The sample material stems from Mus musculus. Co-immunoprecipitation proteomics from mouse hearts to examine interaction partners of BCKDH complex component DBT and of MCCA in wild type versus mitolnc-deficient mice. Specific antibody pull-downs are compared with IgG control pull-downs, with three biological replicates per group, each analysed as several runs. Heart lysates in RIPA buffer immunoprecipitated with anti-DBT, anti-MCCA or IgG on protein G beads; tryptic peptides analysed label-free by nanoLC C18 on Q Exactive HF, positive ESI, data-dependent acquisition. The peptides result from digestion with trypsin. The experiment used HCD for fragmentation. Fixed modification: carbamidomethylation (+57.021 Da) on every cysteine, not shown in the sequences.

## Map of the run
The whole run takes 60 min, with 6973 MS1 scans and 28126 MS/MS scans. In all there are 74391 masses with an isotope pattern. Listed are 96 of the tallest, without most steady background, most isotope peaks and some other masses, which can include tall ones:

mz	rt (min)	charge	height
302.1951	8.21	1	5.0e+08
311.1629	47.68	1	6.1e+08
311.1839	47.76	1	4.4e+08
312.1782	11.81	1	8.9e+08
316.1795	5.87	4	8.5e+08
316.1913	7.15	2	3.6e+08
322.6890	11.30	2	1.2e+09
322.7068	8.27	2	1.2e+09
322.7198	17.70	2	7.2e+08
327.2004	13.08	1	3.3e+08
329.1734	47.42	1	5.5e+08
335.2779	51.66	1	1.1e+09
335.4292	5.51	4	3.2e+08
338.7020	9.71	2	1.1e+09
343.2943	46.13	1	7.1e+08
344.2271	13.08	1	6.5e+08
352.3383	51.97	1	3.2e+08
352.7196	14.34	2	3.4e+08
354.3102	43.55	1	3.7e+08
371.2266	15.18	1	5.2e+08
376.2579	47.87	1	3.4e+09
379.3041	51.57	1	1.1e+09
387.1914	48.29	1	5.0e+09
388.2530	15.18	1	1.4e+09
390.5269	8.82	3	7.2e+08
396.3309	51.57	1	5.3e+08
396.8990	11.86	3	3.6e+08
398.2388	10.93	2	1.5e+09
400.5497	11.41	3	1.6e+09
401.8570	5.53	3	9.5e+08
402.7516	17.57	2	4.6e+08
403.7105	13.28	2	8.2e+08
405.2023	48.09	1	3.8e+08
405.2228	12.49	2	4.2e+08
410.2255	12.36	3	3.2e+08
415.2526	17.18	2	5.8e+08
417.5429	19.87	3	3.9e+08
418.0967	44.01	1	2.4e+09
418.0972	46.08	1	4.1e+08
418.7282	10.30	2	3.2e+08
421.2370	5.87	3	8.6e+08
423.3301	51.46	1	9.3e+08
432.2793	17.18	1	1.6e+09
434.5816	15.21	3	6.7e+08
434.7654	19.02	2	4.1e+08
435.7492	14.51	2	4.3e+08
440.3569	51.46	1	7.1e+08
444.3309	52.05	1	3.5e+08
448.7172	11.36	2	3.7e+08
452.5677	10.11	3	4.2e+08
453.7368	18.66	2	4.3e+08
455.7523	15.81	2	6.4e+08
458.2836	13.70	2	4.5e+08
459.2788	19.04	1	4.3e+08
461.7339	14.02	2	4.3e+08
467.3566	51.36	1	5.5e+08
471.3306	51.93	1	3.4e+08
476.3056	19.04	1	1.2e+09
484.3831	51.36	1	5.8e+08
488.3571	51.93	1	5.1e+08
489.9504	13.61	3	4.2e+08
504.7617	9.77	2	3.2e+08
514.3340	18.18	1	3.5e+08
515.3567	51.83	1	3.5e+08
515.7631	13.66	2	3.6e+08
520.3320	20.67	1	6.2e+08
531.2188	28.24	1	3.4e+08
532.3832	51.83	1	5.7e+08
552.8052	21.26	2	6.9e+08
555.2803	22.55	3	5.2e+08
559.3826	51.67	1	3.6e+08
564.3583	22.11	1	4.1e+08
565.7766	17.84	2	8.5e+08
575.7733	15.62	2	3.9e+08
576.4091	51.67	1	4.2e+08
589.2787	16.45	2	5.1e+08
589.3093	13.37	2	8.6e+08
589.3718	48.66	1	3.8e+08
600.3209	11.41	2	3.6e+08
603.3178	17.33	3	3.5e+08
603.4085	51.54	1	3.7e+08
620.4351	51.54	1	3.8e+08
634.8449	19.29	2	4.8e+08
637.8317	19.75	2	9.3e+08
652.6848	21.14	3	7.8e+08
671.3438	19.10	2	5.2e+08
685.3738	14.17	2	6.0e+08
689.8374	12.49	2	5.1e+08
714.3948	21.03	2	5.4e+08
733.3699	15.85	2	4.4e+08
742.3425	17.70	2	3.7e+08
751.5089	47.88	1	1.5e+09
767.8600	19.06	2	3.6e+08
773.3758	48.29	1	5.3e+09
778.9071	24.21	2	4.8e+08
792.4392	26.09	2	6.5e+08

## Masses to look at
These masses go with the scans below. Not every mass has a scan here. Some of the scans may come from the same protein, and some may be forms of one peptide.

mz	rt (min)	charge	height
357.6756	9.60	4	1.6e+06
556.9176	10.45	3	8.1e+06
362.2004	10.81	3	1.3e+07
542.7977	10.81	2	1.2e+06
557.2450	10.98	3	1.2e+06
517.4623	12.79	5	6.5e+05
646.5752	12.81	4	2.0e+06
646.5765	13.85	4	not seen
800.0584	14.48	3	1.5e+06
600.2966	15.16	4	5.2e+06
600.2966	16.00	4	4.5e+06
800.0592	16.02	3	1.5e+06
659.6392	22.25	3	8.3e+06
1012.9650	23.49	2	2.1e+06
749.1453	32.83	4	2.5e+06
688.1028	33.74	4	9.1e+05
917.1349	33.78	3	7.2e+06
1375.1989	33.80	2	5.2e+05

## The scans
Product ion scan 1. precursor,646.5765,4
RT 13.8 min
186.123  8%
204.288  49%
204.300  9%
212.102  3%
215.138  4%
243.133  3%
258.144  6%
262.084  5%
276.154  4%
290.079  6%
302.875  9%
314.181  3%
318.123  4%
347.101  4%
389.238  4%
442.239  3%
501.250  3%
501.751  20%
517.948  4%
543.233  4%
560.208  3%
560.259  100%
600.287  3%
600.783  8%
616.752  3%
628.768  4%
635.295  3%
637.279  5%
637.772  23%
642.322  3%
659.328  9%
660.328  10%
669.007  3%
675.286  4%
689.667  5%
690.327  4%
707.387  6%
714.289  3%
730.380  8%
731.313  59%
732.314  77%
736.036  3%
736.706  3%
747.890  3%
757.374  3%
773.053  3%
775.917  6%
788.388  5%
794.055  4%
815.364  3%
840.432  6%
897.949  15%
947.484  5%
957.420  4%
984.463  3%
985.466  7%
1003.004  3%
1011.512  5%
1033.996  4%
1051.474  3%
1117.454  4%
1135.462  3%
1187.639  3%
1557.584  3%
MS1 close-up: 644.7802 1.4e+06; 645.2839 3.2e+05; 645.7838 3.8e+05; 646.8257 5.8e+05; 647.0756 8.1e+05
Peak assignments: b_2 (186.123), y_2-H2O (258.144), y_2 (276.154), b_3 (314.181), y_3 (389.238), precursor-NH3(4+) (642.322), b_18(3+) (689.667), b_6 (690.327), y_12(2+) (707.387), y_19(3+) (757.374), y_13(2+) (775.917), y_14(2+) (840.432), y_15(2+) (897.949), y_16(2+) (947.484), y_17-NH3(2+) (1003.004), y_17(2+) (1011.512), b_18(2+) (1033.996)
Call: GKQTM[Oxidation]QVDEHARPQTTLEQLQ[Deamidated]K
Match probability: 90%
Close rivals: none close

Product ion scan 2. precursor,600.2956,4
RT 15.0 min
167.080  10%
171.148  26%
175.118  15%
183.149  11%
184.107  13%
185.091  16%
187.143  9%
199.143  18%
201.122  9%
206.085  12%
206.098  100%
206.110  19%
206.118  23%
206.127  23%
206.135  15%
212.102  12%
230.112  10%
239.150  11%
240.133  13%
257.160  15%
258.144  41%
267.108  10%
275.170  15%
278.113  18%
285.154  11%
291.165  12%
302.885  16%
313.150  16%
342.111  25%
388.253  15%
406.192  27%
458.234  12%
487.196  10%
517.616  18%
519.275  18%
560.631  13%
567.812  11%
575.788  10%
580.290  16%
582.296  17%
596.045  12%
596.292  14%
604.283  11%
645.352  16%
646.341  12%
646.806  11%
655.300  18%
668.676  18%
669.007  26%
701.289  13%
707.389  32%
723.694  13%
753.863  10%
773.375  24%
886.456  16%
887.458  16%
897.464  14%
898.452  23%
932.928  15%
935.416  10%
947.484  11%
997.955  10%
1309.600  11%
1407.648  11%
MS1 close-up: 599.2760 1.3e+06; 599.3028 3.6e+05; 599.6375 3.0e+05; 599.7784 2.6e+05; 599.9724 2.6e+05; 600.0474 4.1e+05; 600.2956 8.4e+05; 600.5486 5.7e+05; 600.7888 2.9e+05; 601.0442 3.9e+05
Peak assignments: b_2-H2O (212.102), b_2 (230.112), y_2-H2O (257.160), y_2-NH3 (258.144), y_2 (275.170), b_3-CH4SO (313.150), y_3 (388.253), b_4-H2O (487.196), y_13(3+) (517.616), y_14(3+) (560.631), precursor-NH3(4+) (596.045), precursor-NH3(4+) isotope (596.292), b_5 (604.283), y_5 (646.341), b_11(2+) (655.300), b_6-H2O (701.289), y_12(2+) (707.389), y_18(3+) (723.694), b_16-NH3(2+) (932.928), y_16(2+) (947.484), b_11 (1309.600)
Call: QTM[Oxidation]QVDEHARPQTTLEQ[Deamidated]LQK
Match probability: 65%
Close rivals: QTM[Oxidation]QVDEHARPQ[Deamidated]TTLEQLQK (confidence 30%)

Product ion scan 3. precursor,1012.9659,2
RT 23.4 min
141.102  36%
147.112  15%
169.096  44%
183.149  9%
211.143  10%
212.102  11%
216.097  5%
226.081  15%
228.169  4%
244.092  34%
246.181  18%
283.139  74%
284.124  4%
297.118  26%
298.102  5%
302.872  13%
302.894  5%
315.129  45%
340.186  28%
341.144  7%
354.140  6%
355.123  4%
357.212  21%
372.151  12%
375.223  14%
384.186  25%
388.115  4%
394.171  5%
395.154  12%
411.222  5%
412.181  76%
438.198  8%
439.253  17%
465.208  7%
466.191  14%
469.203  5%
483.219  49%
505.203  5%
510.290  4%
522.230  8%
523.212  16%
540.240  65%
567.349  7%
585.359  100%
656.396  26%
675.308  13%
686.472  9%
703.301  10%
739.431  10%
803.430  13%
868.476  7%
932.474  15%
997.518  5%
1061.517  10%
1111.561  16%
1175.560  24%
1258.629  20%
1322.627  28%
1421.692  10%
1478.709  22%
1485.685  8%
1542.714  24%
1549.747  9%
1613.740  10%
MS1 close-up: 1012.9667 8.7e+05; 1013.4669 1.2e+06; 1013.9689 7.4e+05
Peak assignments: a_2 (141.102), y_1 (147.112), b_2 (169.096), internal-PI-CO (183.149), internal-PI (211.143), internal-NE-CO (216.097), internal-NE-H2O (226.081), y_2-H2O (228.169), internal-NE (244.092), y_2 (246.181), b_3 (283.139), internal-ANE-H2O (297.118), internal-ANE (315.129), internal-PIE (340.186), y_3-H2O (357.212), internal-NEAG (372.151), y_3 (375.223), a_4 (384.186), b_4-H2O (394.171), b_4-NH3 (395.154), internal-APIE (411.222), b_4 (412.181), internal-PIEV (439.253), b_5-H2O (465.208), b_5-NH3 (466.191), b_5 (483.219), b_6-H2O (522.230), b_6-NH3 (523.212), b_6 (540.240), y_5-H2O (567.349), y_5 (585.359), y_6 (656.396), a_7 (675.308), b_7 (703.301), y_7-CH4SO (739.431), y_7 (803.430), y_8-CH4SO (868.476), y_8 (932.474), y_9-CH4SO (997.518), y_9 (1061.517), y_10-CH4SO (1111.561), y_10 (1175.560), y_11-CH4SO (1258.629), y_11 (1322.627), y_12-CH4SO (1421.692), y_13-CH4SO (1478.709), y_12 (1485.685), y_13 (1542.714), y_14-CH4SO (1549.747), y_14 (1613.740)
Call: [Delta:H(2)C(2)]-AANEAGYFNEEM[Oxidation]APIEVK
Match probability: 65%
Close rivals: none close

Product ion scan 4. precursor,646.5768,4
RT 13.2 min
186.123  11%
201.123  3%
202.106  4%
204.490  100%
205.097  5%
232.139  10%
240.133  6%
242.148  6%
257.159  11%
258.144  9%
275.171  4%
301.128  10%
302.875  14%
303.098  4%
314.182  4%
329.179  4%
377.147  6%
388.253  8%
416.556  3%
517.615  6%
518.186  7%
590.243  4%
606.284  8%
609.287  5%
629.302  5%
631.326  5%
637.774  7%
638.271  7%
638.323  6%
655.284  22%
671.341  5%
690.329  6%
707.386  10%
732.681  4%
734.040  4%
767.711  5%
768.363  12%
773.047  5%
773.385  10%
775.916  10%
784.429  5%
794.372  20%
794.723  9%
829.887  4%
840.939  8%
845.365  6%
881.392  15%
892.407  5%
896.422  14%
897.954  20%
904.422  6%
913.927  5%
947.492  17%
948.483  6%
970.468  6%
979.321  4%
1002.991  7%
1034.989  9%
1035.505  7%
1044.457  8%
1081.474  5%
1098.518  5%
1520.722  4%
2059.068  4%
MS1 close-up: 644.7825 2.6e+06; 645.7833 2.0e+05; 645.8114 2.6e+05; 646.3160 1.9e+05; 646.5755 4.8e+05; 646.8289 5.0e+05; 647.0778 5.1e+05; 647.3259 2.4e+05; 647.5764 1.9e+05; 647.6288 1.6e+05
Peak assignments: b_2 (186.123), y_2-H2O (257.159), y_2-NH3 (258.144), y_2 (275.171), b_3 (314.182), internal-QTM[Oxidation] (377.147), y_3 (388.253), y_13(3+) (517.615), b_6 (690.329), y_12(2+) (707.386), b_19(3+) (732.681), y_13(2+) (775.916), y_15(2+) (897.954), b_8 (904.422), y_16(2+) (947.492), y_17-NH3(2+) (1002.991), b_19(2+) (1098.518)
Call: GKQTM[Oxidation]QVDEHARPQTTLEQ[Deamidated]LQK
Match probability: 45%
Close rivals: GKQTM[Oxidation]QVDEHARPQ[Deamidated]TTLEQLQK (confidence 40%)

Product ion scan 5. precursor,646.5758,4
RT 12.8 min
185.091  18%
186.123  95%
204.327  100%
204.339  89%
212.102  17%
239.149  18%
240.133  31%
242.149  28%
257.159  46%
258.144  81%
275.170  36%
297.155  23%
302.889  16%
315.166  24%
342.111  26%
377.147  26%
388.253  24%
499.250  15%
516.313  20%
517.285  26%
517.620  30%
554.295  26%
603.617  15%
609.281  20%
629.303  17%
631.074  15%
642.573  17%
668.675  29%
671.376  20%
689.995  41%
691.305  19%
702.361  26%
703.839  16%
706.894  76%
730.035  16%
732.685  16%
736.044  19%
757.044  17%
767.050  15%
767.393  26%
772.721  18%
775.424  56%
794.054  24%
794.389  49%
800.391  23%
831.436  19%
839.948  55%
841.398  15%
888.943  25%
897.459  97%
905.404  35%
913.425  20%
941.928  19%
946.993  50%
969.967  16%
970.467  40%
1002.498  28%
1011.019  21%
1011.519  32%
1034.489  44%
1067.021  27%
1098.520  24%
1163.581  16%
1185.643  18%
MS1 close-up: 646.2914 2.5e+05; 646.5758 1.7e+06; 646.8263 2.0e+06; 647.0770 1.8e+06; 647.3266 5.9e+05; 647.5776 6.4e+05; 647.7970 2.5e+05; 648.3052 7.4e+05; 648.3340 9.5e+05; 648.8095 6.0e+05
Peak assignments: b_2 (186.123), internal-QL (242.149), y_2-H2O (257.159), y_2-NH3 (258.144), y_2 (275.170), b_3-H2O (297.155), b_3 (315.166), internal-TM[Oxidation]Q (377.147), y_3 (388.253), b_5-CH4SO (499.250), y_4 (516.313), y_13(3+) (517.285), y_13(3+) isotope (517.620), b_16(3+) (609.281), y_11(2+) (671.376), b_18(3+) (689.995), b_6 (691.305), y_12(2+) (706.894), b_19(3+) (732.685), y_19(3+) (757.044), y_13(2+) (775.424), y_14-NH3(2+) (831.436), y_14(2+) (839.948), b_8-CH4SO (841.398), y_15-NH3(2+) (888.943), y_15(2+) (897.459), b_8 (905.404), b_16(2+) (913.425), y_16(2+) (946.993), b_17(2+) (969.967), y_17(2+) (1011.019), y_17(2+) isotope (1011.519), b_18(2+) (1034.489), b_19(2+) (1098.520), y_10 (1185.643)
Call: GKQ[Deamidated]TM[Oxidation]QVDEHARPQTTLEQLQK
Match probability: 90%
Close rivals: GKQTM[Oxidation]Q[Deamidated]VDEHARPQTTLEQLQK (confidence 5%)

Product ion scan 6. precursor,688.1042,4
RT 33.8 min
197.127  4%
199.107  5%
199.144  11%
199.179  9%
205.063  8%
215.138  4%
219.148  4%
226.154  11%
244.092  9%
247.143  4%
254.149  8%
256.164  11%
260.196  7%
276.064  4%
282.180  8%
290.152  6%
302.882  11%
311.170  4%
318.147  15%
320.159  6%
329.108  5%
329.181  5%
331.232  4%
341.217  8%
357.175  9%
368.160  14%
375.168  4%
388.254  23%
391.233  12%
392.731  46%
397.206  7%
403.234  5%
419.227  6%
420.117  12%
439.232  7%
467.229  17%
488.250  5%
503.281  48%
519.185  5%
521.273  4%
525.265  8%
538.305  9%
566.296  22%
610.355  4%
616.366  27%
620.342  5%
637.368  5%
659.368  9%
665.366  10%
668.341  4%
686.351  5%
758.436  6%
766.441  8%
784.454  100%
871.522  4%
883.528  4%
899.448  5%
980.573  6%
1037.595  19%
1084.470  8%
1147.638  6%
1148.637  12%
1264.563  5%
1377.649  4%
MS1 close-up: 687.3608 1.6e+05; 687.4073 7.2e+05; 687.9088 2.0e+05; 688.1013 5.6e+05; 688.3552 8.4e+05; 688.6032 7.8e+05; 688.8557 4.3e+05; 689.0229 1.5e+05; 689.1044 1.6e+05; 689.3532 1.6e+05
Peak assignments: internal-PV (197.127), internal-PT (199.107), b_2 (199.144), internal-M[Oxidation]G (205.063), internal-TI (215.138), internal-FV-CO (219.148), internal-N[Deamidated]GA (244.092), internal-FV (247.143), internal-GPV (254.149), b_3 (256.164), y_2 (260.196), internal-CD (276.064), internal-PAI (282.180), internal-IM[Oxidation]G (318.147), internal-VGY (320.159), y_3 (331.232), internal-AIN[Deamidated]G (357.175), internal-GYF (368.160), internal-M[Oxidation]GIG (375.168), y_4 (388.254), a_4 (391.233), y_8(2+) (392.731), internal-PAIN[Deamidated] (397.206), b_4 (419.227), internal-SGCD (420.117), internal-VGYF (467.229), y_5 (503.281), internal-PAIN[Deamidated]GA (525.265), a_5 (538.305), b_5 (566.296), y_6 (616.366), a_6 (637.368), b_6 (665.366), y_8 (784.454), y_9 (883.528), y_10 (980.573), y_11 (1037.595), b_10 (1084.470), b_12-H2O (1264.563), b_13-H2O (1377.649)
Call: VVGYFVSGCDPTIM[Oxidation]GIGPVPAIN[Deamidated]GALK
Match probability: 98%
Close rivals: none close

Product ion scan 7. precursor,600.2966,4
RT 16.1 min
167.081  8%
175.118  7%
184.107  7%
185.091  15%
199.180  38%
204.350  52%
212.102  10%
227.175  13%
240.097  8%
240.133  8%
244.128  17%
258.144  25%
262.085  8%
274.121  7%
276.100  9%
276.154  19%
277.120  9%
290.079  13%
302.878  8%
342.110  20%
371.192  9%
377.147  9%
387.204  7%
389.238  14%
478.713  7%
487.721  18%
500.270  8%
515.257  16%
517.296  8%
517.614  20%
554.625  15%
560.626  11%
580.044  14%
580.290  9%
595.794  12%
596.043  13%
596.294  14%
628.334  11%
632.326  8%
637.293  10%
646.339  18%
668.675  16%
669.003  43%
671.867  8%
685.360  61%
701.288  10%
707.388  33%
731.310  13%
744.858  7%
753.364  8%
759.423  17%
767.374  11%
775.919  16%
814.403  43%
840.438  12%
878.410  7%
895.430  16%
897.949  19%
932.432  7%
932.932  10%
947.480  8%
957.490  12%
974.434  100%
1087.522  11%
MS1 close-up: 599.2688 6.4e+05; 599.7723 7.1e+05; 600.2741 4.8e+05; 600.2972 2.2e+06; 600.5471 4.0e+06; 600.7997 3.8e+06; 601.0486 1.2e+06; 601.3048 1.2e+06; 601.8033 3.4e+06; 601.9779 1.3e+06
Against scan 1, the neutral mass is about 185.12 Da lighter. Recurring here: scan 1's y_2, y_3, y_12(2+), y_13(2+), y_14(2+), y_15(2+) and y_16(2+).
Peak assignments: b_2-H2O (212.102), y_2-H2O (258.144), y_2 (276.154), internal-LEQ (371.192), b_3 (377.147), y_3 (389.238), y_4-NH3 (500.270), y_4 (517.296), y_13(3+) (517.614), y_14(3+) (560.626), precursor-H2O(4+) (595.794), precursor-NH3(4+) (596.043), precursor-NH3(4+) isotope (596.294), y_5-H2O (628.334), y_5 (646.339), y_11(2+) (671.867), b_6-H2O (701.288), y_12(2+) (707.388), y_6 (759.423), y_13(2+) (775.919), y_14(2+) (840.438), y_15(2+) (897.949), b_16-H2O(2+) (932.432), b_16-NH3(2+) (932.932), y_16(2+) (947.480)
Call: QTM[Oxidation]QVDEHARPQTTLEQLQ[Deamidated]K
Match probability: 99%
Close rivals: none close

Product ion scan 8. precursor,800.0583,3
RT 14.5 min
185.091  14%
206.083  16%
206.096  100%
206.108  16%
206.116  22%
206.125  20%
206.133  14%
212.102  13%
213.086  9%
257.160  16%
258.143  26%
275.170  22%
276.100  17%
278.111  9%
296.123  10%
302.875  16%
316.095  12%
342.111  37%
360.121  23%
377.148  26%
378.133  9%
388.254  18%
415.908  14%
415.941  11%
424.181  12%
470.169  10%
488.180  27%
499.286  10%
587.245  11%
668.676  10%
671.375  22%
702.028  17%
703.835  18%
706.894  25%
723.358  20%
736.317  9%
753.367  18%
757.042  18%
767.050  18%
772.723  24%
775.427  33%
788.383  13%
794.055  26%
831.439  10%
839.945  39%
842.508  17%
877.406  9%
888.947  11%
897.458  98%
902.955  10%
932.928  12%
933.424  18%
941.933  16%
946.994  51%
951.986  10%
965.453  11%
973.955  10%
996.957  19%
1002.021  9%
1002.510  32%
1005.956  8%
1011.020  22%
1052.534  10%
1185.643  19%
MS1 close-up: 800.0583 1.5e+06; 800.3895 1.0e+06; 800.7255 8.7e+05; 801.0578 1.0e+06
Compared with scan 5, this peptide measures about 185.12 Da lighter. Shared peaks include scan 5's y_11(2+), y_12(2+), y_13(2+), y_14(2+), y_15(2+), y_16(2+), y_17(2+) and y_19(3+). Shifted by that mass, divided by the ion's charge: that scan's b_17(2+) to 877.406 (b_15(2+) here), b_18(2+) to 941.933 (b_16(2+) here), b_19(2+) to 1005.956 (b_17(2+) here).
Peak assignments: b_2-H2O (213.086), y_2-H2O (257.160), y_2-NH3 (258.143), y_2 (275.170), internal-M[Oxidation]Q (276.100), b_3-H2O (360.121), internal-TM[Oxidation]Q (377.148), b_3 (378.133), y_3 (388.254), b_4-H2O (488.180), y_4-NH3 (499.286), b_5-H2O (587.245), y_11(2+) (671.375), y_12(2+) (706.894), y_18(3+) (723.358), y_19(3+) (757.042), y_13(2+) (775.427), precursor-H2O(3+) (794.055), y_14-NH3(2+) (831.439), y_14(2+) (839.945), b_15(2+) (877.406), y_15-NH3(2+) (888.947), y_15(2+) (897.458), b_16-H2O(2+) (932.928), b_16-NH3(2+) (933.424), b_16(2+) (941.933), y_16(2+) (946.994), b_17-H2O(2+) (996.957), y_17-H2O(2+) (1002.021), y_17-NH3(2+) (1002.510), b_17(2+) (1005.956), y_17(2+) (1011.020), y_10 (1185.643)
Call: Q[Deamidated]TM[Oxidation]QVDEHARPQTTLEQLQK
Match probability: 98%
Close rivals: none close

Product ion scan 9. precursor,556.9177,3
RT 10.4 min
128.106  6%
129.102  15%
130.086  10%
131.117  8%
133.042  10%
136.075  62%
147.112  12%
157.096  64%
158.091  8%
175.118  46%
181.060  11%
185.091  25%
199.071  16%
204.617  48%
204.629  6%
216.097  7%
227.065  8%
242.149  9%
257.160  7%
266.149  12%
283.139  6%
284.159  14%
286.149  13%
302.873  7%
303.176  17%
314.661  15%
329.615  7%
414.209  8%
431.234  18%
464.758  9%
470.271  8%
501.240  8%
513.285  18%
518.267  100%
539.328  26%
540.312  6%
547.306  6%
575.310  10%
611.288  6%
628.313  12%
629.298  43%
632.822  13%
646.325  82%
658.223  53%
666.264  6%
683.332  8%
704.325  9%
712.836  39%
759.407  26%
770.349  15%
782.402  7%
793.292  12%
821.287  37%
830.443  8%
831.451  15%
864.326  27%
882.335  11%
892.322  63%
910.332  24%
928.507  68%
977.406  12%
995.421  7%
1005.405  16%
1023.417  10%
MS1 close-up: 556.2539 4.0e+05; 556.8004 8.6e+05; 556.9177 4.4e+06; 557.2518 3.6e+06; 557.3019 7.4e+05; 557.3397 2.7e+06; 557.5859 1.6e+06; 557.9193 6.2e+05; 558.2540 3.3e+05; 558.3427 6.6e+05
Peak assignments: imm. C(cam) (133.042), imm. Y (136.075), y_1-NH3 (158.091), y_1 (175.118), internal-QS (216.097), b_2-H2O (227.065), internal-LQ (242.149), y_2-NH3 (286.149), y_2 (303.176), y_5-H2O(2+) (314.661), b_5-H2O(2+) (329.615), y_3-NH3 (414.209), y_3 (431.234), y_4-NH3 (501.240), y_4 (518.267), y_9(2+) (575.310), y_5-H2O (628.313), y_5-NH3 (629.298), y_10(2+) (632.822), y_5 (646.325), b_5-H2O (658.223), y_11-NH3(2+) (704.325), y_11(2+) (712.836), y_6 (759.407), y_12(2+) (770.349), b_6-H2O (821.287), y_7 (830.443), a_7 (882.335), b_7-H2O (892.322), b_7 (910.332), a_8 (995.421), b_8-H2O (1005.405), b_8 (1023.417)
Call: EDCDRYALQSQQR
Match probability: 99%
Close rivals: none close

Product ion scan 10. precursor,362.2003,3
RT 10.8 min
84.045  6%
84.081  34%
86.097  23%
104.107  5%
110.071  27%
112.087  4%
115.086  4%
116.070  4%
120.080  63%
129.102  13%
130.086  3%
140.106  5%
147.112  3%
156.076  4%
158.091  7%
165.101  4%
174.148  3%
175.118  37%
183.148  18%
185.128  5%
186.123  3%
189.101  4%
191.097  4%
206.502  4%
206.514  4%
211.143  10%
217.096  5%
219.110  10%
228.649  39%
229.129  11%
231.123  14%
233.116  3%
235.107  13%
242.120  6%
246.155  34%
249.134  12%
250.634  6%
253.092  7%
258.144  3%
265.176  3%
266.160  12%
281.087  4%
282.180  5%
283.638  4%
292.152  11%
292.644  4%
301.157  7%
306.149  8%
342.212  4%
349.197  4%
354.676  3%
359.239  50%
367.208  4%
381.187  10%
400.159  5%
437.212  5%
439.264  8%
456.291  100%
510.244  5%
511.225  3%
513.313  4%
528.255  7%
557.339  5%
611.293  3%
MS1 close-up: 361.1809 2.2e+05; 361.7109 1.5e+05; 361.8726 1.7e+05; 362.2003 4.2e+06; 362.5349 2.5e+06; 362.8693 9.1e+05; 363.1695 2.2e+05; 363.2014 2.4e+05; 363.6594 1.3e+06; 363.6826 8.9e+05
Peak assignments: imm. K-NH3 (84.081), imm. L/I (86.097), imm. H (110.071), imm. R-NH3 (112.087), imm. F (120.080), y_1-NH3 (158.091), y_1 (175.118), internal-PL-CO (183.148), internal-LA (185.128), b_3(2+) (191.097), internal-PL (211.143), y_4(2+) (228.649), y_2-NH3 (229.129), y_2 (246.155), b_2-NH3 (249.134), internal-HN[Deamidated] (253.092), b_2 (266.160), internal-PLA (282.180), b_5-H2O(2+) (306.149), y_3-NH3 (342.212), b_6-H2O(2+) (354.676), y_3 (359.239), b_3 (381.187), internal-HN[Deamidated]F (400.159), y_4-NH3 (439.264), y_4 (456.291), b_4-H2O (510.244), b_4-NH3 (511.225), b_4 (528.255), y_5 (557.339), b_5-H2O (611.293)
Call: KHN[Deamidated]FTPLAR
Match probability: 99%
Close rivals: none close

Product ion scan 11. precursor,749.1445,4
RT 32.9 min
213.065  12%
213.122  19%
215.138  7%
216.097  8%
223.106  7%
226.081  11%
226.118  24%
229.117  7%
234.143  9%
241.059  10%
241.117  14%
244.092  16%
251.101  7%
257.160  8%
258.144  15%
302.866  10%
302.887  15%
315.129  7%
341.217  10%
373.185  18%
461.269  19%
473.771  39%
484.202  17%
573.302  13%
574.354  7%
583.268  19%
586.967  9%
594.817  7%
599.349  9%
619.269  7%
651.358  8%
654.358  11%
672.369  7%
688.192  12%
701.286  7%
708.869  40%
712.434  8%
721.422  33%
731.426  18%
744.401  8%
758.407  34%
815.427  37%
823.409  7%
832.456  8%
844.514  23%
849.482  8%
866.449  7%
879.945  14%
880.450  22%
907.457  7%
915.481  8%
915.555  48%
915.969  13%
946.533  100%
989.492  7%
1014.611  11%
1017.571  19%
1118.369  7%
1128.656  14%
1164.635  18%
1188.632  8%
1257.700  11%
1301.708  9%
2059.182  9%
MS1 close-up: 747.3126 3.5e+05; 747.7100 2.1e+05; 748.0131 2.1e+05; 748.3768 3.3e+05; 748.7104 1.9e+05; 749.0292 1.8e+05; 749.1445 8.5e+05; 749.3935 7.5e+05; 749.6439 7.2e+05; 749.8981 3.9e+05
Peak assignments: internal-NE-CO (216.097), internal-NE-H2O (226.081), internal-PQ (226.118), internal-DL (229.117), internal-NE (244.092), b_3 (257.160), y_2-NH3 (258.144), internal-NEA (315.129), b_7-NH3(2+) (341.217), internal-PQF (373.185), y_4 (461.269), y_8(2+) (473.771), internal-PQFLS (573.302), y_5 (574.354), b_16(3+) (586.967), b_11(2+) (594.817), b_12(2+) (651.358), internal-PQFLSV (672.369), b_13(2+) (708.869), y_6 (721.422), b_14(2+) (758.407), b_15(2+) (815.427), y_7-NH3 (832.456), y_7 (849.482), b_16(2+) (879.945), b_16(2+) isotope (880.450), y_8 (946.533), y_9 (1017.571), y_10 (1164.635), b_11 (1188.632), b_12 (1301.708)
Call: KAGLSLKDM[Oxidation]DLIDVNEAFAPQFLSVQK
Match probability: 99%
Close rivals: none close

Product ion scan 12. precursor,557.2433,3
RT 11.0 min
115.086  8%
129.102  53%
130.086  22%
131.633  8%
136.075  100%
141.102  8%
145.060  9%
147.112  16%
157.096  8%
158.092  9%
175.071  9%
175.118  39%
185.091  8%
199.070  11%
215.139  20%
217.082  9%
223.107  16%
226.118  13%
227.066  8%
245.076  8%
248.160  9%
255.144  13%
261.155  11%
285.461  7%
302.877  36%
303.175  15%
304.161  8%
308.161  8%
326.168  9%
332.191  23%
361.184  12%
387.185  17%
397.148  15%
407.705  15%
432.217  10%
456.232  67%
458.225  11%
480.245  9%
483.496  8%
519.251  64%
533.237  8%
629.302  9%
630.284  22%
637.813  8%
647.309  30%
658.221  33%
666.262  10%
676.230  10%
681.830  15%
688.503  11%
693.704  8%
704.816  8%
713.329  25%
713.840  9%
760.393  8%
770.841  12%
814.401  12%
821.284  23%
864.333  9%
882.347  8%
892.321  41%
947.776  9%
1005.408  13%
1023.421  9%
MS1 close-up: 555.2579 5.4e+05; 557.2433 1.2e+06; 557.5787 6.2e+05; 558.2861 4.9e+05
Relative to scan 9, the neutral mass is about 0.98 Da heavier. Recurring here: that scan's b_8, y_1 and y_2. Moved by the same mass, divided by the ion's charge: that scan's y_3 to 432.217, y_4 to 519.251, y_5 to 647.309, y_6 to 760.393, y_11(2+) to 713.329.
Peak assignments: imm. Y (136.075), y_1-NH3 (158.092), y_1 (175.118), a_2 (217.082), b_2-H2O (227.066), b_2 (245.076), y_2 (303.175), y_7-NH3(2+) (407.705), y_3 (432.217), internal-LQSQ[Deamidated] (458.225), y_4 (519.251), y_5-H2O (629.302), y_5-NH3 (630.284), y_5 (647.309), b_5-H2O (658.221), b_5 (676.230), y_11-NH3(2+) (704.816), y_11(2+) (713.329), y_6 (760.393), y_12(2+) (770.841), y_7-NH3 (814.401), b_6-H2O (821.284), b_7-H2O (892.321), b_8-H2O (1005.408), b_8 (1023.421)
Call: EDCDRYALQSQ[Deamidated]QR
Match probability: 55%
Close rivals: EDCDRYALQSQQ[Deamidated]R (confidence 40%)

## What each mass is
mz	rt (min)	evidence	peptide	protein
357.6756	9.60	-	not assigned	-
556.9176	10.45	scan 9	EDCDRYALQSQQR	Acaa2
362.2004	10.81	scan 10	KHN[Deamidated]FTPLAR	Acaa2
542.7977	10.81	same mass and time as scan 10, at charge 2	KHN[Deamidated]FTPLAR	Acaa2
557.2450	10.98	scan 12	EDCDRYALQSQ[Deamidated]QR (site uncertain)	Acaa2
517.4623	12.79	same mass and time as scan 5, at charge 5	GKQ[Deamidated]TM[Oxidation]QVDEHARPQTTLEQLQK (site uncertain)	Acaa2
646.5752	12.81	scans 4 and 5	GKQ[Deamidated]TM[Oxidation]QVDEHARPQTTLEQLQK (site uncertain)	Acaa2
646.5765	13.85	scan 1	GKQTM[Oxidation]QVDEHARPQTTLEQLQ[Deamidated]K	Acaa2
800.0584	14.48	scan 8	Q[Deamidated]TM[Oxidation]QVDEHARPQTTLEQLQK	Acaa2
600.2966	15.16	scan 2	QTM[Oxidation]QVDEHARPQTTLEQ[Deamidated]LQK (site uncertain)	Acaa2
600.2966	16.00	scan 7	QTM[Oxidation]QVDEHARPQTTLEQLQ[Deamidated]K	Acaa2
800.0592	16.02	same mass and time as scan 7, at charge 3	QTM[Oxidation]QVDEHARPQTTLEQLQ[Deamidated]K	Acaa2
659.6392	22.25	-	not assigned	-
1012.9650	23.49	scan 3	[Delta:H(2)C(2)]-AANEAGYFNEEM[Oxidation]APIEVK (uncertain)	Acaa2, if the peptide is right
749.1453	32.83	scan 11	KAGLSLKDM[Oxidation]DLIDVNEAFAPQFLSVQK	Acaa2
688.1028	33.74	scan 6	VVGYFVSGCDPTIM[Oxidation]GIGPVPAIN[Deamidated]GALK	Acaa2
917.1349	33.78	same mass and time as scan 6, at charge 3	VVGYFVSGCDPTIM[Oxidation]GIGPVPAIN[Deamidated]GALK	Acaa2
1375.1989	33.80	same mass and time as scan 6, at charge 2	VVGYFVSGCDPTIM[Oxidation]GIGPVPAIN[Deamidated]GALK	Acaa2

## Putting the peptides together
- Scans 1, 2, 4, 5, 6, 7, 8, 9, 10, 11 and 12: 6 peptides of 3-ketoacyl-CoA thiolase, mitochondrial (Acaa2, Q8BWT1). These scans cover residues 177-189, 213-234 and 270-332 of its 397 residues. Scan 3 may belong here too.